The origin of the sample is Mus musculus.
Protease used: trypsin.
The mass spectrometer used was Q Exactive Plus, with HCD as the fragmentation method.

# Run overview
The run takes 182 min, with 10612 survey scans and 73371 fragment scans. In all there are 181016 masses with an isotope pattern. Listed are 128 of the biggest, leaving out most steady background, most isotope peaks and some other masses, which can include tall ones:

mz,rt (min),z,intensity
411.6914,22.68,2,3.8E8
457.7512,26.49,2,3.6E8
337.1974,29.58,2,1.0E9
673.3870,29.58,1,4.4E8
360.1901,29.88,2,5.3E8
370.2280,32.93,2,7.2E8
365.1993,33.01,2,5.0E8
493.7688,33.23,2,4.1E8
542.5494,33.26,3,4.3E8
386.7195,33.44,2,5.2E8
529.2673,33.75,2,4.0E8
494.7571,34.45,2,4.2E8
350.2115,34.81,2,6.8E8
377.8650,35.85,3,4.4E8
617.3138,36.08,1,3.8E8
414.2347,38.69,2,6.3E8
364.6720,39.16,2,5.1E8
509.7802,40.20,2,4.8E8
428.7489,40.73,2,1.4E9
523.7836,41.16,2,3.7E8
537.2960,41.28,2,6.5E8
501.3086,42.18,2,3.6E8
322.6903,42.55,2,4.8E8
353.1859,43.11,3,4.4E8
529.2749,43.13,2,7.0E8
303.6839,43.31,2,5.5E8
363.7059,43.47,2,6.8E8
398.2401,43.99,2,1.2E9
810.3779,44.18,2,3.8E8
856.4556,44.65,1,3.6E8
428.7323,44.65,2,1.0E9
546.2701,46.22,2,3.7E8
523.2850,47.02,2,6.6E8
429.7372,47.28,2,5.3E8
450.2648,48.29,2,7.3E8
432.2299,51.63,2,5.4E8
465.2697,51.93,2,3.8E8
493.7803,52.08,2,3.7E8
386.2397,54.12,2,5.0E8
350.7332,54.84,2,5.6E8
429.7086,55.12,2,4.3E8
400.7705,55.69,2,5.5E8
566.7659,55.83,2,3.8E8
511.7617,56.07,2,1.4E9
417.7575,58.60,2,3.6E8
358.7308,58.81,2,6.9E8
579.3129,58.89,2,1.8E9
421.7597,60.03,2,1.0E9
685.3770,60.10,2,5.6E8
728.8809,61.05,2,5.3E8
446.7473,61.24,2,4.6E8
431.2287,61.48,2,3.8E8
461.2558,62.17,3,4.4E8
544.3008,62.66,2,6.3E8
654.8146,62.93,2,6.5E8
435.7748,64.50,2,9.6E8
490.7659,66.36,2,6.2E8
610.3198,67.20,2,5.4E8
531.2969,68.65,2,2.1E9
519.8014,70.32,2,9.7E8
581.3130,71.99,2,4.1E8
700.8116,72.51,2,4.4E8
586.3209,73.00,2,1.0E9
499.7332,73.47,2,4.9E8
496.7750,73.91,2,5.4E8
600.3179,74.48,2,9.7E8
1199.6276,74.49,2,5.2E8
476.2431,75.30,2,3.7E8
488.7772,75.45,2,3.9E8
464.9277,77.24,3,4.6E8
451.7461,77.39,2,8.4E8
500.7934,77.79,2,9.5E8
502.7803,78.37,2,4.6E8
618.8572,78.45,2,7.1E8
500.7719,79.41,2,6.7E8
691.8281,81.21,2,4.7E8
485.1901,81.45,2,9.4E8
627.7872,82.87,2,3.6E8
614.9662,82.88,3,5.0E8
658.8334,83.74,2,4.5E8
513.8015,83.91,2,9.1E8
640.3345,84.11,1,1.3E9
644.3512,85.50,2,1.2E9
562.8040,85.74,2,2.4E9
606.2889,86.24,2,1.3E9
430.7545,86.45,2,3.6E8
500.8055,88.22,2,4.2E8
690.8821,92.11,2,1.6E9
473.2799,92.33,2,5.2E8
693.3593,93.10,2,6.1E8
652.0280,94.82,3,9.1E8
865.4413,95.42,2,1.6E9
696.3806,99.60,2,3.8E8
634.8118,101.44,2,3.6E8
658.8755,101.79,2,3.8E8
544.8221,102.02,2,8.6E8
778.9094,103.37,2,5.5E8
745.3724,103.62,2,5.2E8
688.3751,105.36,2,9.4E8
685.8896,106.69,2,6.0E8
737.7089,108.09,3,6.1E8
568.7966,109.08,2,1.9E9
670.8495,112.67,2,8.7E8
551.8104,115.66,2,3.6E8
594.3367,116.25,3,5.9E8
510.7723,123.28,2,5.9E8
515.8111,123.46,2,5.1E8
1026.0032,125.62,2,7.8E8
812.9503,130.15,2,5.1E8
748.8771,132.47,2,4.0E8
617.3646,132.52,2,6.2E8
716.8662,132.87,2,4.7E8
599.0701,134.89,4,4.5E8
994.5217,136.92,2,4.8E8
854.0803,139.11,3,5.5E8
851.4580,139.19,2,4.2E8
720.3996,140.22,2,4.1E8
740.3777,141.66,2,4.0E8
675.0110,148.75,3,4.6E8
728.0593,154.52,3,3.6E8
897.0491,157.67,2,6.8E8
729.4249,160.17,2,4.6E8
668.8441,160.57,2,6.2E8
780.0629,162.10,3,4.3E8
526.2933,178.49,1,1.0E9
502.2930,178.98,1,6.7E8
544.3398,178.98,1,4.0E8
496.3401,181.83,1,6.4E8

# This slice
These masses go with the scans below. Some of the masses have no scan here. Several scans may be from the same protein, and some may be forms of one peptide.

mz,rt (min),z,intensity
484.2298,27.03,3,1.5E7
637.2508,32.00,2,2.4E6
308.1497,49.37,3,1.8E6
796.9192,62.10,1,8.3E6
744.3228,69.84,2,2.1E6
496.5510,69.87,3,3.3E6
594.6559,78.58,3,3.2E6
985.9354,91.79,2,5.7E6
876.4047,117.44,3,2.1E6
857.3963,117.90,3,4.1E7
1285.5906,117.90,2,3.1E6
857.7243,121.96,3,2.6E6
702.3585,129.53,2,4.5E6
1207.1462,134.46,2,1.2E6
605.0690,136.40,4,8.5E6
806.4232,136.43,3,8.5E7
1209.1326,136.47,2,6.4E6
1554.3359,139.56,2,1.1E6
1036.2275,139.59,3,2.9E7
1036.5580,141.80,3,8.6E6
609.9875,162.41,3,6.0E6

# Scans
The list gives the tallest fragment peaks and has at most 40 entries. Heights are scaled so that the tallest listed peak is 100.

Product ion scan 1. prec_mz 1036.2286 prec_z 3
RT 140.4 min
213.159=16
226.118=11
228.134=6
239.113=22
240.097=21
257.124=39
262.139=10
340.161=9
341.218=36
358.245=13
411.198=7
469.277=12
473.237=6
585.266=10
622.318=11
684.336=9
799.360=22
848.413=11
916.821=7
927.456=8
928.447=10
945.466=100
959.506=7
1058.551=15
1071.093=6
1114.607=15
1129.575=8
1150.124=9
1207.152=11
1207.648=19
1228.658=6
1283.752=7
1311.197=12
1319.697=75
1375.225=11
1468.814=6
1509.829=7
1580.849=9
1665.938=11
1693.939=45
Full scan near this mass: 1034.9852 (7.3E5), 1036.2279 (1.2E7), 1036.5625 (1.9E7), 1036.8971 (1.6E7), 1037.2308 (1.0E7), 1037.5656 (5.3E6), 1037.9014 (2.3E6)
What it could be:
1. LVQQPQNASTFINRPALGILPPENFVDK (very high, 99%)
Ions assigned:
213.159=16 (b2)
226.118=11 (internal QP)
228.134=6 (internal VQ)
239.113=22 (unassigned)
240.097=21 (unassigned)
257.124=39 (internal QQ)
262.139=10 (y2)
340.161=9 (internal PQN)
341.218=36 (b3)
358.245=13 (unassigned)
411.198=7 (internal PQNA)
469.277=12 (b4)
473.237=6 (y8^2)
585.266=10 (internal PPENF)
622.318=11 (y5)
684.336=9 (internal PPENFV)
799.360=22 (unassigned)
848.413=11 (y7)
916.821=7 (unassigned)
927.456=8 (y8-H2O)
928.447=10 (y8-NH3)
945.466=100 (y8)
959.506=7 (unassigned)
1058.551=15 (y9)
1071.093=6 (y19^2)
1114.607=15 (y20^2)
1129.575=8 (unassigned)
1150.124=9 (y21^2)
1207.152=11 (y22^2)
1207.648=19 (y22^2+i)
1228.658=6 (y11)
1283.752=7 (unassigned)
1311.197=12 (y24-NH3^2)
1319.697=75 (y24^2)
1375.225=11 (y25-NH3^2)
1468.814=6 (unassigned)
1509.829=7 (y14)
1580.849=9 (unassigned)
1665.938=11 (y15)
1693.939=45 (unassigned)

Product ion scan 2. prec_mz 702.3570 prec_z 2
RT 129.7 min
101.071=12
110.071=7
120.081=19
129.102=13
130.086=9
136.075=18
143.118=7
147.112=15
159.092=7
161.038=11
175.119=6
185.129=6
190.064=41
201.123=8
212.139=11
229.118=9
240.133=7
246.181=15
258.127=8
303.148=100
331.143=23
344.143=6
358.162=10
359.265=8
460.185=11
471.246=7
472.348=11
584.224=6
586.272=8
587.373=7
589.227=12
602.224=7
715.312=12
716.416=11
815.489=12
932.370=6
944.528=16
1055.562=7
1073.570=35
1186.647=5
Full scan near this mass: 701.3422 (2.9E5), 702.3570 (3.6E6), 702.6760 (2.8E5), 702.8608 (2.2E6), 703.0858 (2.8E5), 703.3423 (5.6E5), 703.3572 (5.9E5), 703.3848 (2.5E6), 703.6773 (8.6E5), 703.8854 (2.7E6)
What it could be:
1. (+57.02)-C(+57.02)LEEVEDLIVK (moderate, 70%)
2. none of these (very low, 30%)
Ions assigned:
101.071=12 (unassigned)
110.071=7 (unassigned)
120.081=19 (unassigned)
129.102=13 (y1-H2O)
130.086=9 (y1-NH3)
136.075=18 (unassigned)
143.118=7 (unassigned)
147.112=15 (y1)
159.092=7 (unassigned)
161.038=11 (unassigned)
175.119=6 (unassigned)
185.129=6 (unassigned)
190.064=41 (a1)
201.123=8 (internal EV-CO)
212.139=11 (unassigned)
229.118=9 (internal EV)
240.133=7 (unassigned)
246.181=15 (y2)
258.127=8 (unassigned)
303.148=100 (a2)
331.143=23 (b2)
344.143=6 (internal VED)
358.162=10 (internal EEV)
359.265=8 (y3)
460.185=11 (b3)
471.246=7 (internal LEEV)
472.348=11 (y4)
584.224=6 (unassigned)
586.272=8 (unassigned)
587.373=7 (y5)
589.227=12 (b4)
602.224=7 (unassigned)
715.312=12 (unassigned)
716.416=11 (y6)
815.489=12 (y7)
932.370=6 (b7)
944.528=16 (y8)
1055.562=7 (y9-H2O)
1073.570=35 (y9)
1186.647=5 (y10)

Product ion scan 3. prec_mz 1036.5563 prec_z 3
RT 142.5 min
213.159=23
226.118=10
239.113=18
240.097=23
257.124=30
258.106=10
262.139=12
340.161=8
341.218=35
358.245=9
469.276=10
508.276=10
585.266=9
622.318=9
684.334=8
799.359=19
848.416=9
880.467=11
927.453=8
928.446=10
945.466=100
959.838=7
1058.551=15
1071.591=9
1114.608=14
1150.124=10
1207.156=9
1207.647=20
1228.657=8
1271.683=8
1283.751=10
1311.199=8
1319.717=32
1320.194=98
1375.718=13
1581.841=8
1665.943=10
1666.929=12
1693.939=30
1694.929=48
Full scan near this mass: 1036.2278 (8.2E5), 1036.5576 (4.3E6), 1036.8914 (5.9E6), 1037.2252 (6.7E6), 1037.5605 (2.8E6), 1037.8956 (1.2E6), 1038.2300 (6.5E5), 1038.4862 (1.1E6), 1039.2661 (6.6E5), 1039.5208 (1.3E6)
Compared with scan 1, this peptide measures about 0.98 Da heavier. Shared peaks include scan 1's y5, y7, y8, y9, y11, y15, y20^2 and y21^2. Shifted by that mass, divided by the ion's charge: that scan's y22^2 to 1207.647, y24^2 to 1320.194.
What it could be:
1. LVQQPQN(+0.98)ASTFINRPALGILPPENFVDK (moderate, 65%)
2. LVQQPQ(+0.98)NASTFINRPALGILPPENFVDK (very low, 35%)
The fragments leave the site open.
Ions assigned, assuming the first:
213.159=23 (b2)
226.118=10 (internal QP)
239.113=18 (unassigned)
240.097=23 (unassigned)
257.124=30 (internal QQ)
258.106=10 (unassigned)
262.139=12 (y2)
340.161=8 (unassigned)
341.218=35 (b3)
358.245=9 (unassigned)
469.276=10 (b4)
508.276=10 (y4)
585.266=9 (internal PPENF)
622.318=9 (y5)
684.334=8 (internal PPENFV)
799.359=19 (unassigned)
848.416=9 (y7)
880.467=11 (unassigned)
927.453=8 (y8-H2O)
928.446=10 (y8-NH3)
945.466=100 (y8)
959.838=7 (unassigned)
1058.551=15 (y9)
1071.591=9 (unassigned)
1114.608=14 (y20^2)
1150.124=10 (y21^2)
1207.156=9 (unassigned)
1207.647=20 (y22^2)
1228.657=8 (y11)
1271.683=8 (unassigned)
1283.751=10 (unassigned)
1311.199=8 (y24-H2O^2)
1319.717=32 (unassigned)
1320.194=98 (y24^2)
1375.718=13 (y25-NH3^2)
1581.841=8 (unassigned)
1665.943=10 (y15)
1666.929=12 (unassigned)
1693.939=30 (unassigned)
1694.929=48 (unassigned)

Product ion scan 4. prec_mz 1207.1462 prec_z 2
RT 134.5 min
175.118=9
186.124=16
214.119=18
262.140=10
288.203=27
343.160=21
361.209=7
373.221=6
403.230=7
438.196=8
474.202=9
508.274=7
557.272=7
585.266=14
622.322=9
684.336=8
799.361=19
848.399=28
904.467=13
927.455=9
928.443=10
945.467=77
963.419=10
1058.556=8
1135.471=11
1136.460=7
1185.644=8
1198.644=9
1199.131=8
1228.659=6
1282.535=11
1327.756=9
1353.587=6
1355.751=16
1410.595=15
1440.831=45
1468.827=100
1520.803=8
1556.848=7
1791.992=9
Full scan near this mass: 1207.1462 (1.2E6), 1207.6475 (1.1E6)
Against scan 1, this peptide measures about 693.39 Da lighter. Recurring here: scan 1's y2, y5, y8, y9 and y11.
What it could be:
1. NASTFINRPALGILPPENFVDK (high, 90%)
Ions assigned:
175.118=9 (unassigned)
186.124=16 (unassigned)
214.119=18 (unassigned)
262.140=10 (y2)
288.203=27 (unassigned)
343.160=21 (unassigned)
361.209=7 (y3)
373.221=6 (unassigned)
403.230=7 (unassigned)
438.196=8 (unassigned)
474.202=9 (unassigned)
508.274=7 (y4)
557.272=7 (unassigned)
585.266=14 (internal PPENF)
622.322=9 (y5)
684.336=8 (internal PPENFV)
799.361=19 (unassigned)
848.399=28 (unassigned)
904.467=13 (b8)
927.455=9 (y8-H2O)
928.443=10 (y8-NH3)
945.467=77 (y8)
963.419=10 (unassigned)
1058.556=8 (y9)
1135.471=11 (unassigned)
1136.460=7 (unassigned)
1185.644=8 (b11)
1198.644=9 (p-NH3^2)
1199.131=8 (unassigned)
1228.659=6 (y11)
1282.535=11 (unassigned)
1327.756=9 (a13)
1353.587=6 (unassigned)
1355.751=16 (b13)
1410.595=15 (unassigned)
1440.831=45 (a14)
1468.827=100 (b14)
1520.803=8 (unassigned)
1556.848=7 (unassigned)
1791.992=9 (b17)

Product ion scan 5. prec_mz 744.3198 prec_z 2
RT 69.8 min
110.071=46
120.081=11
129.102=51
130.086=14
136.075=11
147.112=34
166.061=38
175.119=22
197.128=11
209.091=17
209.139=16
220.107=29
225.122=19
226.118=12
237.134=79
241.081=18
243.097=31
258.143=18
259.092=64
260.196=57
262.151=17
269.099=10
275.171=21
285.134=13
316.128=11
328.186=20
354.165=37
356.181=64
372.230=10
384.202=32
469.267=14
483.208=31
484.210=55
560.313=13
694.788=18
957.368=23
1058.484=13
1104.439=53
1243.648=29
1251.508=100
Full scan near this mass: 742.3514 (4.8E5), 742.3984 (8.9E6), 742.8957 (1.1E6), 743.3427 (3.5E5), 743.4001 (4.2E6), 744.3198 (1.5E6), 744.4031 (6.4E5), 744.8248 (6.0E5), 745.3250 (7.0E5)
What it could be:
1. VHFFC(+57.02)NYEESR (very high, 99%)
Ions assigned:
110.071=46 (H immonium)
120.081=11 (F immonium)
129.102=51 (unassigned)
130.086=14 (unassigned)
136.075=11 (Y immonium)
147.112=34 (unassigned)
166.061=38 (unassigned)
175.119=22 (y1)
197.128=11 (unassigned)
209.091=17 (unassigned)
209.139=16 (a2)
220.107=29 (unassigned)
225.122=19 (unassigned)
226.118=12 (unassigned)
237.134=79 (b2)
241.081=18 (unassigned)
243.097=31 (unassigned)
258.143=18 (unassigned)
259.092=64 (unassigned)
260.196=57 (unassigned)
262.151=17 (y2)
269.099=10 (unassigned)
275.171=21 (unassigned)
285.134=13 (unassigned)
316.128=11 (unassigned)
328.186=20 (unassigned)
354.165=37 (unassigned)
356.181=64 (unassigned)
372.230=10 (unassigned)
384.202=32 (b3)
469.267=14 (unassigned)
483.208=31 (unassigned)
484.210=55 (unassigned)
560.313=13 (unassigned)
694.788=18 (y10^2)
957.368=23 (y7)
1058.484=13 (unassigned)
1104.439=53 (y8)
1243.648=29 (unassigned)
1251.508=100 (y9)

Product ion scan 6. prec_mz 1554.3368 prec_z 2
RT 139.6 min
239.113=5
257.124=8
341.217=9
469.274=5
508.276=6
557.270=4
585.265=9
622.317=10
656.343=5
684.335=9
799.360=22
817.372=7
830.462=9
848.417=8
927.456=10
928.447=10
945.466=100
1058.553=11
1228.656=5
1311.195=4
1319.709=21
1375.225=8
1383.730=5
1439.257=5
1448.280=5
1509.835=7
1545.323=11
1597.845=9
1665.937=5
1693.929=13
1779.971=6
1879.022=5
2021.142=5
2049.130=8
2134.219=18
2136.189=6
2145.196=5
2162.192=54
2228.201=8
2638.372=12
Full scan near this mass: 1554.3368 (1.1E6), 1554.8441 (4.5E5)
What it could be:
1. LVQQPQNASTFINRPALGILPPENFVDK with an M+1 precursor (high, 90%)
Ions assigned:
239.113=5 (unassigned)
257.124=8 (internal QQ)
341.217=9 (b3)
469.274=5 (b4)
508.276=6 (y4)
557.270=4 (unassigned)
585.265=9 (internal PPENF)
622.317=10 (y5)
656.343=5 (unassigned)
684.335=9 (internal PPENFV)
799.360=22 (unassigned)
817.372=7 (unassigned)
830.462=9 (unassigned)
848.417=8 (y7)
927.456=10 (y8-H2O)
928.447=10 (y8-NH3)
945.466=100 (y8)
1058.553=11 (y9)
1228.656=5 (y11)
1311.195=4 (y24-NH3^2)
1319.709=21 (y24^2)
1375.225=8 (y25-NH3^2)
1383.730=5 (y25^2)
1439.257=5 (y26-NH3^2)
1448.280=5 (unassigned)
1509.835=7 (y14)
1545.323=11 (p-NH3^2)
1597.845=9 (b14)
1665.937=5 (y15)
1693.929=13 (unassigned)
1779.971=6 (y16)
1879.022=5 (b17)
2021.142=5 (unassigned)
2049.130=8 (b19)
2134.219=18 (a20)
2136.189=6 (unassigned)
2145.196=5 (b20-NH3)
2162.192=54 (b20)
2228.201=8 (y20)
2638.372=12 (y24)

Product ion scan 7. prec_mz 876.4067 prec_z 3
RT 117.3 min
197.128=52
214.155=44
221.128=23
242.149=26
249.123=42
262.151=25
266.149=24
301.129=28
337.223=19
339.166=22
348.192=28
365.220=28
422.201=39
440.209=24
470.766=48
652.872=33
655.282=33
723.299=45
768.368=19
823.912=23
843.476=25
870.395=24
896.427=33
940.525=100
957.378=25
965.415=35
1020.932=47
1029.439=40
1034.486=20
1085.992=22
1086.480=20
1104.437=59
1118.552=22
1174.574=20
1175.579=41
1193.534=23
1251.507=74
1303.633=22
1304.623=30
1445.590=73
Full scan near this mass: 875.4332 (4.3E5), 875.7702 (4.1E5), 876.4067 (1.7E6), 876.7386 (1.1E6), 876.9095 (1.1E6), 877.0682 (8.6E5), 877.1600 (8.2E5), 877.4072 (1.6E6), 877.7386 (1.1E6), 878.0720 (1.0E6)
What it could be:
1. QLNTIQNAEAVH(+57.02)FFC(+57.02)NYEESR (low, 40%)
2. none of these (low, 60%)
Ions assigned:
197.128=52 (unassigned)
214.155=44 (a2)
221.128=23 (unassigned)
242.149=26 (b2)
249.123=42 (unassigned)
262.151=25 (y2)
266.149=24 (unassigned)
301.129=28 (unassigned)
337.223=19 (unassigned)
339.166=22 (b3-NH3)
348.192=28 (unassigned)
365.220=28 (unassigned)
422.201=39 (unassigned)
440.209=24 (b4-NH3)
470.766=48 (unassigned)
652.872=33 (unassigned)
655.282=33 (unassigned)
723.299=45 (y10^2)
768.368=19 (unassigned)
823.912=23 (unassigned)
843.476=25 (unassigned)
870.395=24 (p-H2O^3)
896.427=33 (unassigned)
940.525=100 (unassigned)
957.378=25 (y7)
965.415=35 (y15^2)
1020.932=47 (y16-NH3^2)
1029.439=40 (y16^2)
1034.486=20 (unassigned)
1085.992=22 (y17^2)
1086.480=20 (unassigned)
1104.437=59 (y8)
1118.552=22 (unassigned)
1174.574=20 (unassigned)
1175.579=41 (unassigned)
1193.534=23 (y19^2)
1251.507=74 (y9)
1303.633=22 (unassigned)
1304.623=30 (unassigned)
1445.590=73 (y10)

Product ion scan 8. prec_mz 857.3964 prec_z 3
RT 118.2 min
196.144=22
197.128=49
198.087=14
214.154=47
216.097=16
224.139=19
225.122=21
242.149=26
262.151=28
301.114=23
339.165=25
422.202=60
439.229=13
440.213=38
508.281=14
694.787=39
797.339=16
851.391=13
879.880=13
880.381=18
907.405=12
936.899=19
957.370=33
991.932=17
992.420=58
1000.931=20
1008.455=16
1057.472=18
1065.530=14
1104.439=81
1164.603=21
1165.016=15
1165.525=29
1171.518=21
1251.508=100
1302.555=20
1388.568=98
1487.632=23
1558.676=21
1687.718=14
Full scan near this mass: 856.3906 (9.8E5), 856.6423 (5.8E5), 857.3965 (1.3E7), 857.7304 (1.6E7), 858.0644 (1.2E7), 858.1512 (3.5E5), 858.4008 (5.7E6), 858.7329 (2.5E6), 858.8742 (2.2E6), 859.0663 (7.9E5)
Against scan 5, the neutral mass is about 1082.54 Da heavier. The peaks in common include that scan's y2, y7, y8, y9 and y10^2.
What it could be:
1. QLNTIQNAEAVHFFC(+57.02)NYEESR (very high, 99%)
Ions assigned:
196.144=22 (unassigned)
197.128=49 (unassigned)
198.087=14 (internal NT-H2O)
214.154=47 (a2)
216.097=16 (internal NT)
224.139=19 (b2-H2O)
225.122=21 (b2-NH3)
242.149=26 (b2)
262.151=28 (y2)
301.114=23 (unassigned)
339.165=25 (b3-NH3)
422.202=60 (unassigned)
439.229=13 (b4-H2O)
440.213=38 (b4-NH3)
508.281=14 (unassigned)
694.787=39 (y10^2)
797.339=16 (y6)
851.391=13 (p-H2O^3)
879.880=13 (y14^2)
880.381=18 (y14^2+i)
907.405=12 (unassigned)
936.899=19 (y15^2)
957.370=33 (y7)
991.932=17 (y16-H2O^2)
992.420=58 (y16-NH3^2)
1000.931=20 (y16^2)
1008.455=16 (unassigned)
1057.472=18 (y17^2)
1065.530=14 (b10-H2O)
1104.439=81 (y8)
1164.603=21 (b11-H2O)
1165.016=15 (y19^2)
1165.525=29 (y19^2+i)
1171.518=21 (unassigned)
1251.508=100 (y9)
1302.555=20 (unassigned)
1388.568=98 (y10)
1487.632=23 (y11)
1558.676=21 (y12)
1687.718=14 (y13)

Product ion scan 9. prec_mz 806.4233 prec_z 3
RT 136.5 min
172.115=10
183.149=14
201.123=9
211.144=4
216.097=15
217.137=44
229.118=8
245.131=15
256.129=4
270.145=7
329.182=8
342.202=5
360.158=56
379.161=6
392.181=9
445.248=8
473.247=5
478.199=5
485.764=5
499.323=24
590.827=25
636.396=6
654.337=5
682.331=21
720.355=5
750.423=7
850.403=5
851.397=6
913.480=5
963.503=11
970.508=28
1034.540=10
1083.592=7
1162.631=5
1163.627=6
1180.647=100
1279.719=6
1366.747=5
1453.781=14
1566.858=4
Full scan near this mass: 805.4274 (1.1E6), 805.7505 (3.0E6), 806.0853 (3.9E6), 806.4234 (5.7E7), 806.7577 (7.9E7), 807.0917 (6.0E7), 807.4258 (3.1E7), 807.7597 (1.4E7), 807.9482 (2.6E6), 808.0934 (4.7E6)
What it could be:
1. MLDLYSQISSVPIGYNHPALAK (very high, 99%)
Ions assigned:
172.115=10 (unassigned)
183.149=14 (internal PI-CO)
201.123=9 (y2-NH3)
211.144=4 (internal PI)
216.097=15 (internal SQ)
217.137=44 (a2)
229.118=8 (internal LD)
245.131=15 (b2)
256.129=4 (unassigned)
270.145=7 (unassigned)
329.182=8 (internal SQI)
342.202=5 (internal LDL)
360.158=56 (b3)
379.161=6 (internal YSQ)
392.181=9 (internal DLY)
445.248=8 (a4)
473.247=5 (b4)
478.199=5 (unassigned)
485.764=5 (y9^2)
499.323=24 (y5)
590.827=25 (y11^2)
636.396=6 (unassigned)
654.337=5 (unassigned)
682.331=21 (internal PIGYNH)
720.355=5 (unassigned)
750.423=7 (y7)
850.403=5 (unassigned)
851.397=6 (b7)
913.480=5 (y8)
963.503=11 (unassigned)
970.508=28 (y9)
1034.540=10 (unassigned)
1083.592=7 (y10)
1162.631=5 (unassigned)
1163.627=6 (y11-NH3)
1180.647=100 (y11)
1279.719=6 (y12)
1366.747=5 (y13)
1453.781=14 (y14)
1566.858=4 (y15)

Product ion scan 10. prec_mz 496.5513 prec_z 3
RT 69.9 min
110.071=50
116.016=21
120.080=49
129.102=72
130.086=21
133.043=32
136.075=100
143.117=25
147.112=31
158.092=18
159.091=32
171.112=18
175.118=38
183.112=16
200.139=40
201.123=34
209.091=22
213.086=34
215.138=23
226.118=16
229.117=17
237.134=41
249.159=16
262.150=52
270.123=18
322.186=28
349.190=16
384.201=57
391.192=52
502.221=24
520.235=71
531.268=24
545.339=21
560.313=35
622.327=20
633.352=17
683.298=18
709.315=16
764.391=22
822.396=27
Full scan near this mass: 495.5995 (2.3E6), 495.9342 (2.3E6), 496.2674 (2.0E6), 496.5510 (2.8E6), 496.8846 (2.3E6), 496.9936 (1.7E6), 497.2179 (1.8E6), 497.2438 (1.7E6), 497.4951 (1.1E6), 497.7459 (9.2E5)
The same neutral mass as scan 5, in a different charge state and at about the same time. Shared peaks include that scan's b2, b3, y1 and y2.
What it could be:
1. VHFFC(+57.02)NYEESR (very high, 99%)
Ions assigned:
110.071=50 (H immonium)
116.016=21 (unassigned)
120.080=49 (F immonium)
129.102=72 (unassigned)
130.086=21 (unassigned)
133.043=32 (C(cam) immonium)
136.075=100 (Y immonium)
143.117=25 (unassigned)
147.112=31 (unassigned)
158.092=18 (y1-NH3)
159.091=32 (unassigned)
171.112=18 (unassigned)
175.118=38 (y1)
183.112=16 (unassigned)
200.139=40 (unassigned)
201.123=34 (unassigned)
209.091=22 (unassigned)
213.086=34 (unassigned)
215.138=23 (unassigned)
226.118=16 (unassigned)
229.117=17 (unassigned)
237.134=41 (b2)
249.159=16 (unassigned)
262.150=52 (y2)
270.123=18 (unassigned)
322.186=28 (unassigned)
349.190=16 (unassigned)
384.201=57 (b3)
391.192=52 (y3)
502.221=24 (y4-H2O)
520.235=71 (y4)
531.268=24 (b4)
545.339=21 (unassigned)
560.313=35 (unassigned)
622.327=20 (unassigned)
633.352=17 (unassigned)
683.298=18 (y5)
709.315=16 (unassigned)
764.391=22 (unassigned)
822.396=27 (unassigned)

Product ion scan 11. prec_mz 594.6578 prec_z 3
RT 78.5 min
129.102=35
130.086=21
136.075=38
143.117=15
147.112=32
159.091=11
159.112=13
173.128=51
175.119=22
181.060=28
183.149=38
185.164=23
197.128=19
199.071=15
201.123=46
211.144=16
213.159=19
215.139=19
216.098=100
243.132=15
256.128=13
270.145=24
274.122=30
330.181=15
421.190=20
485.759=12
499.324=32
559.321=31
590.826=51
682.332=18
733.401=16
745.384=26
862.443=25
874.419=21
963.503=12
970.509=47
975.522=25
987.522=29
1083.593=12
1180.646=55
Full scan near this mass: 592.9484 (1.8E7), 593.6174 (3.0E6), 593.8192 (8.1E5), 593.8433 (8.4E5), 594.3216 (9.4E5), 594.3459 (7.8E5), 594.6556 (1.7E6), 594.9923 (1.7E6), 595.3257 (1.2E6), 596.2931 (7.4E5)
Compared with scan 9, the neutral mass is about 635.30 Da lighter. Shared peaks include scan 9's y5, y9, y9^2, y10, y11 and y11^2. Moved by the same mass: scan 9's b7 to 216.098 (b2 here).
What it could be:
1. SQISSVPIGYNHPALAK (high, 90%)
Ions assigned:
129.102=35 (y1-H2O)
130.086=21 (y1-NH3)
136.075=38 (Y immonium)
143.117=15 (unassigned)
147.112=32 (y1)
159.091=11 (unassigned)
159.112=13 (unassigned)
173.128=51 (unassigned)
175.119=22 (unassigned)
181.060=28 (unassigned)
183.149=38 (internal PI-CO)
185.164=23 (unassigned)
197.128=19 (internal VP)
199.071=15 (b2-NH3)
201.123=46 (y2-NH3)
211.144=16 (internal PI)
213.159=19 (unassigned)
215.139=19 (unassigned)
216.098=100 (b2)
243.132=15 (unassigned)
256.128=13 (unassigned)
270.145=24 (unassigned)
274.122=30 (unassigned)
330.181=15 (unassigned)
421.190=20 (unassigned)
485.759=12 (y9^2)
499.324=32 (y5)
559.321=31 (unassigned)
590.826=51 (y11^2)
682.332=18 (internal PIGYNH)
733.401=16 (y7-NH3)
745.384=26 (unassigned)
862.443=25 (unassigned)
874.419=21 (unassigned)
963.503=12 (unassigned)
970.509=47 (y9)
975.522=25 (unassigned)
987.522=29 (unassigned)
1083.593=12 (y10)
1180.646=55 (y11)

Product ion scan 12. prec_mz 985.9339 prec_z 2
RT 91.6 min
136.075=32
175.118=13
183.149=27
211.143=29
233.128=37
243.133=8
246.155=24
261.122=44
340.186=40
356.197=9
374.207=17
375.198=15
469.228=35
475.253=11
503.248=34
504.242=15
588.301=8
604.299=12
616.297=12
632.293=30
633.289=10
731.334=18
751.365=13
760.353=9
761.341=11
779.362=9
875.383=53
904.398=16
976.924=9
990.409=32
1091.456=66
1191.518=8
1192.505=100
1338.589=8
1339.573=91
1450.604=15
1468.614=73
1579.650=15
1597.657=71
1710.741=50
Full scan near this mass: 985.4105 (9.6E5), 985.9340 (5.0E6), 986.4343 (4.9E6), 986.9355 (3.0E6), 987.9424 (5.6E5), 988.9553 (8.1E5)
What it could be:
1. YPLEEFTTDNQQ(+0.98)EEAR (high, 85%)
2. YPLEEFTTDN(+0.98)QQEEAR (very low, 5%)
3. YPLEEFTTDNQ(+0.98)QEEAR (very low, 5%)
The fragments leave the site open.
Ions assigned, assuming the first:
136.075=32 (Y immonium)
175.118=13 (y1)
183.149=27 (internal PL-CO)
211.143=29 (internal PL)
233.128=37 (a2)
243.133=8 (internal LE)
246.155=24 (y2)
261.122=44 (b2)
340.186=40 (internal PLE)
356.197=9 (b3-H2O)
374.207=17 (b3)
375.198=15 (y3)
469.228=35 (internal PLEE)
475.253=11 (a4)
503.248=34 (b4)
504.242=15 (y4)
588.301=8 (unassigned)
604.299=12 (a5)
616.297=12 (internal PLEEF)
632.293=30 (b5)
633.289=10 (y5)
731.334=18 (unassigned)
751.365=13 (a6)
760.353=9 (unassigned)
761.341=11 (y6)
779.362=9 (b6)
875.383=53 (y7)
904.398=16 (y15^2)
976.924=9 (p-H2O^2)
990.409=32 (y8)
1091.456=66 (y9)
1191.518=8 (unassigned)
1192.505=100 (y10)
1338.589=8 (b11)
1339.573=91 (y11)
1450.604=15 (b12-NH3)
1468.614=73 (y12)
1579.650=15 (b13-NH3)
1597.657=71 (y13)
1710.741=50 (y14)

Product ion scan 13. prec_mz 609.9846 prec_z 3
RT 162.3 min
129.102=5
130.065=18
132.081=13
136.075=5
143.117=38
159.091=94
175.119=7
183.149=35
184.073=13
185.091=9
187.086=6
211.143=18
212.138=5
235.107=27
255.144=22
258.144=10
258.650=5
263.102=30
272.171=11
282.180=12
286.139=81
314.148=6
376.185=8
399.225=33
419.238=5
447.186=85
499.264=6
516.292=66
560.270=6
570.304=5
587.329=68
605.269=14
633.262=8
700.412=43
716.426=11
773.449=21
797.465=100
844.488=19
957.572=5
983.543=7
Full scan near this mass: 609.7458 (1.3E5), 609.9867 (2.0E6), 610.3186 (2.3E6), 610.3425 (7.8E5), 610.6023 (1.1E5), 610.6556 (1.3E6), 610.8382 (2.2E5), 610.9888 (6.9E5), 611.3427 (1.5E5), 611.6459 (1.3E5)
What it could be:
1. (+57.02)-IDIPSFDWPIAPFPR (moderate, 70%)
2. none of these (very low, 30%)
Ions assigned:
129.102=5 (unassigned)
130.065=18 (unassigned)
132.081=13 (unassigned)
136.075=5 (unassigned)
143.117=38 (a1)
159.091=94 (W immonium)
175.119=7 (y1)
183.149=35 (internal IP-CO)
184.073=13 (unassigned)
185.091=9 (internal PS)
187.086=6 (unassigned)
211.143=18 (internal IP)
212.138=5 (unassigned)
235.107=27 (internal SF)
255.144=22 (y2-NH3)
258.144=10 (a2)
258.650=5 (y4^2)
263.102=30 (internal FD)
272.171=11 (y2)
282.180=12 (internal PIA)
286.139=81 (b2)
314.148=6 (unassigned)
376.185=8 (unassigned)
399.225=33 (b3)
419.238=5 (y3)
447.186=85 (internal PSFD)
499.264=6 (y4-NH3)
516.292=66 (y4)
560.270=6 (unassigned)
570.304=5 (y5-NH3)
587.329=68 (y5)
605.269=14 (unassigned)
633.262=8 (internal PSFDW)
700.412=43 (y6)
716.426=11 (unassigned)
773.449=21 (unassigned)
797.465=100 (y7)
844.488=19 (unassigned)
957.572=5 (unassigned)
983.543=7 (y8)

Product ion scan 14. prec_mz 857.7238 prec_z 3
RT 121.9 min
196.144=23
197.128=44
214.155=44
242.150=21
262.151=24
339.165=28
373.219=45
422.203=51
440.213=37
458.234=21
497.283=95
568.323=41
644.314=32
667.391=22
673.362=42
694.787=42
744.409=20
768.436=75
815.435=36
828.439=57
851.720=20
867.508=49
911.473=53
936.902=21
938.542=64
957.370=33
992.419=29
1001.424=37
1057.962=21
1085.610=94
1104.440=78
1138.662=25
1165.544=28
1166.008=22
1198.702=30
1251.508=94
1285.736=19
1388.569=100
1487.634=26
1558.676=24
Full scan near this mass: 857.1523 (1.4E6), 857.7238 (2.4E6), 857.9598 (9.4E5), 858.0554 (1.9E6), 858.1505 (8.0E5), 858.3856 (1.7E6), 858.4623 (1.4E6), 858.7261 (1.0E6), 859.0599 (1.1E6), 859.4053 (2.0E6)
Relative to scan 8, the neutral mass is about 0.98 Da heavier. The peaks in common include that scan's y7, y8, y9, y10, y10^2, y11, y12 and y15^2. Shifted by that mass, divided by the ion's charge: that scan's y16^2 to 1001.424, y17^2 to 1057.962.
What it could be:
1. QLNTIQ(+0.98)NAEAVHFFC(+57.02)NYEESR (high, 95%)
Ions assigned:
196.144=23 (unassigned)
197.128=44 (unassigned)
214.155=44 (a2)
242.150=21 (b2)
262.151=24 (y2)
339.165=28 (b3-NH3)
373.219=45 (unassigned)
422.203=51 (unassigned)
440.213=37 (b4-NH3)
458.234=21 (unassigned)
497.283=95 (unassigned)
568.323=41 (unassigned)
644.314=32 (unassigned)
667.391=22 (unassigned)
673.362=42 (unassigned)
694.787=42 (y10^2)
744.409=20 (unassigned)
768.436=75 (unassigned)
815.435=36 (unassigned)
828.439=57 (unassigned)
851.720=20 (p-H2O^3)
867.508=49 (unassigned)
911.473=53 (unassigned)
936.902=21 (y15^2)
938.542=64 (unassigned)
957.370=33 (y7)
992.419=29 (y16-H2O^2)
1001.424=37 (y16^2)
1057.962=21 (y17^2)
1085.610=94 (unassigned)
1104.440=78 (y8)
1138.662=25 (unassigned)
1165.544=28 (unassigned)
1166.008=22 (unassigned)
1198.702=30 (unassigned)
1251.508=94 (y9)
1285.736=19 (unassigned)
1388.569=100 (y10)
1487.634=26 (y11)
1558.676=24 (y12)

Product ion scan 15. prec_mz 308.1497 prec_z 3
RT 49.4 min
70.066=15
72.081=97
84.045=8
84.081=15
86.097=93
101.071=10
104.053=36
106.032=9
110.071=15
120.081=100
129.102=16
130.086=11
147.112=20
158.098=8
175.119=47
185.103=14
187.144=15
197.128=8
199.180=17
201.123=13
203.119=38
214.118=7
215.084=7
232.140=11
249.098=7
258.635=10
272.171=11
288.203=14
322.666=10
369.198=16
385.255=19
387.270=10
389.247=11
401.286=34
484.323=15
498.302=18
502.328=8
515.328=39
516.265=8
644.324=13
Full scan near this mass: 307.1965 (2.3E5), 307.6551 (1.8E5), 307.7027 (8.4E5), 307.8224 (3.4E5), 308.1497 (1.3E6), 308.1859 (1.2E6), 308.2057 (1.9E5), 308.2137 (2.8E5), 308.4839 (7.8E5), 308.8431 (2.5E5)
What it could be:
1. FMGAFHGR (very high, 99%)
Ions assigned:
70.066=15 (unassigned)
72.081=97 (unassigned)
84.045=8 (unassigned)
84.081=15 (unassigned)
86.097=93 (unassigned)
101.071=10 (unassigned)
104.053=36 (M immonium)
106.032=9 (unassigned)
110.071=15 (H immonium)
120.081=100 (F immonium)
129.102=16 (unassigned)
130.086=11 (unassigned)
147.112=20 (unassigned)
158.098=8 (unassigned)
175.119=47 (y1)
185.103=14 (y3^2)
187.144=15 (unassigned)
197.128=8 (unassigned)
199.180=17 (unassigned)
201.123=13 (unassigned)
203.119=38 (unassigned)
214.118=7 (unassigned)
215.084=7 (unassigned)
232.140=11 (y2)
249.098=7 (unassigned)
258.635=10 (y4^2)
272.171=11 (unassigned)
288.203=14 (unassigned)
322.666=10 (y6^2)
369.198=16 (y3)
385.255=19 (unassigned)
387.270=10 (unassigned)
389.247=11 (unassigned)
401.286=34 (unassigned)
484.323=15 (unassigned)
498.302=18 (unassigned)
502.328=8 (unassigned)
515.328=39 (unassigned)
516.265=8 (y4)
644.324=13 (y6)

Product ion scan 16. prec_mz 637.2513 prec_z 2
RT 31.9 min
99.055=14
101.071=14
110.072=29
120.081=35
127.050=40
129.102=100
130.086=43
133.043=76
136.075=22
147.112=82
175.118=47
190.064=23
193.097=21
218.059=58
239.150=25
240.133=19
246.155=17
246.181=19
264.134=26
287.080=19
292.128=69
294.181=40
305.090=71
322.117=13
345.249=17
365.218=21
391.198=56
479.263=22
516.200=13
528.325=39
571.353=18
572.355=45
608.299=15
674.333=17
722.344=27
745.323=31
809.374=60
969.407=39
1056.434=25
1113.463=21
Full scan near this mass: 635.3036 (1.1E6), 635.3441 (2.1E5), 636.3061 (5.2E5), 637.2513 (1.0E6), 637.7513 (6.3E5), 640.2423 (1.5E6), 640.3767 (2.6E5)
What it could be:
1. C(+57.02)GSC(+57.02)SNENAFK (very high, 99%)
Ions assigned:
99.055=14 (unassigned)
101.071=14 (unassigned)
110.072=29 (unassigned)
120.081=35 (F immonium)
127.050=40 (unassigned)
129.102=100 (y1-H2O)
130.086=43 (y1-NH3)
133.043=76 (a1)
136.075=22 (unassigned)
147.112=82 (y1)
175.118=47 (unassigned)
190.064=23 (a2)
193.097=21 (unassigned)
218.059=58 (b2)
239.150=25 (unassigned)
240.133=19 (unassigned)
246.155=17 (unassigned)
246.181=19 (unassigned)
264.134=26 (unassigned)
287.080=19 (b3-H2O)
292.128=69 (unassigned)
294.181=40 (y2)
305.090=71 (b3)
322.117=13 (unassigned)
345.249=17 (unassigned)
365.218=21 (y3)
391.198=56 (unassigned)
479.263=22 (y4)
516.200=13 (unassigned)
528.325=39 (unassigned)
571.353=18 (unassigned)
572.355=45 (unassigned)
608.299=15 (y5)
674.333=17 (unassigned)
722.344=27 (y6)
745.323=31 (unassigned)
809.374=60 (y7)
969.407=39 (y8)
1056.434=25 (y9)
1113.463=21 (y10)

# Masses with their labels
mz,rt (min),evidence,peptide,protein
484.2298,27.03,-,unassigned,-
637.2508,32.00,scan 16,C(+57.02)GSC(+57.02)SNENAFK,Abat
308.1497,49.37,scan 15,FMGAFHGR,Abat
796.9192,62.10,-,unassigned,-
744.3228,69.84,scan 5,VHFFC(+57.02)NYEESR,Abat
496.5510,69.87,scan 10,VHFFC(+57.02)NYEESR,Abat
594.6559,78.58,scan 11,SQISSVPIGYNHPALAK,Abat
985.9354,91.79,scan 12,YPLEEFTTDNQQ(+0.98)EEAR (site uncertain),Abat
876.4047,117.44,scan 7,QLNTIQNAEAVH(+57.02)FFC(+57.02)NYEESR (only a guess),"Abat, if the peptide is right"
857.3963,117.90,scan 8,QLNTIQNAEAVHFFC(+57.02)NYEESR,Abat
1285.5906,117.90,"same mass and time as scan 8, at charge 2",QLNTIQNAEAVHFFC(+57.02)NYEESR,Abat
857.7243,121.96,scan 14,QLNTIQ(+0.98)NAEAVHFFC(+57.02)NYEESR,Abat
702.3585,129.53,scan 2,(+57.02)-C(+57.02)LEEVEDLIVK (uncertain),"Abat, if the peptide is right"
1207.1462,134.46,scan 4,NASTFINRPALGILPPENFVDK,Abat
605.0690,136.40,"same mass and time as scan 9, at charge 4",MLDLYSQISSVPIGYNHPALAK,Abat
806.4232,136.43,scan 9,MLDLYSQISSVPIGYNHPALAK,Abat
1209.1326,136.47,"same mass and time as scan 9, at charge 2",MLDLYSQISSVPIGYNHPALAK,Abat
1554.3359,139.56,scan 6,LVQQPQNASTFINRPALGILPPENFVDK with an M+1 precursor,Abat
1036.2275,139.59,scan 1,LVQQPQNASTFINRPALGILPPENFVDK,Abat
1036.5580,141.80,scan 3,LVQQPQN(+0.98)ASTFINRPALGILPPENFVDK (site uncertain),Abat
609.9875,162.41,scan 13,(+57.02)-IDIPSFDWPIAPFPR (uncertain),"Abat, if the peptide is right"

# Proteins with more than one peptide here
- Scans 1, 3, 4, 5, 6, 8, 9, 10, 11, 12, 14, 15 and 16: 9 peptides of 4-aminobutyrate aminotransferase, mitochondrial (Abat, P61922). These scans cover residues 61-81, 93-142, 163-173, 213-220 and 253-268 of its 500 residues. Scans 2, 7 and 13 may belong here too.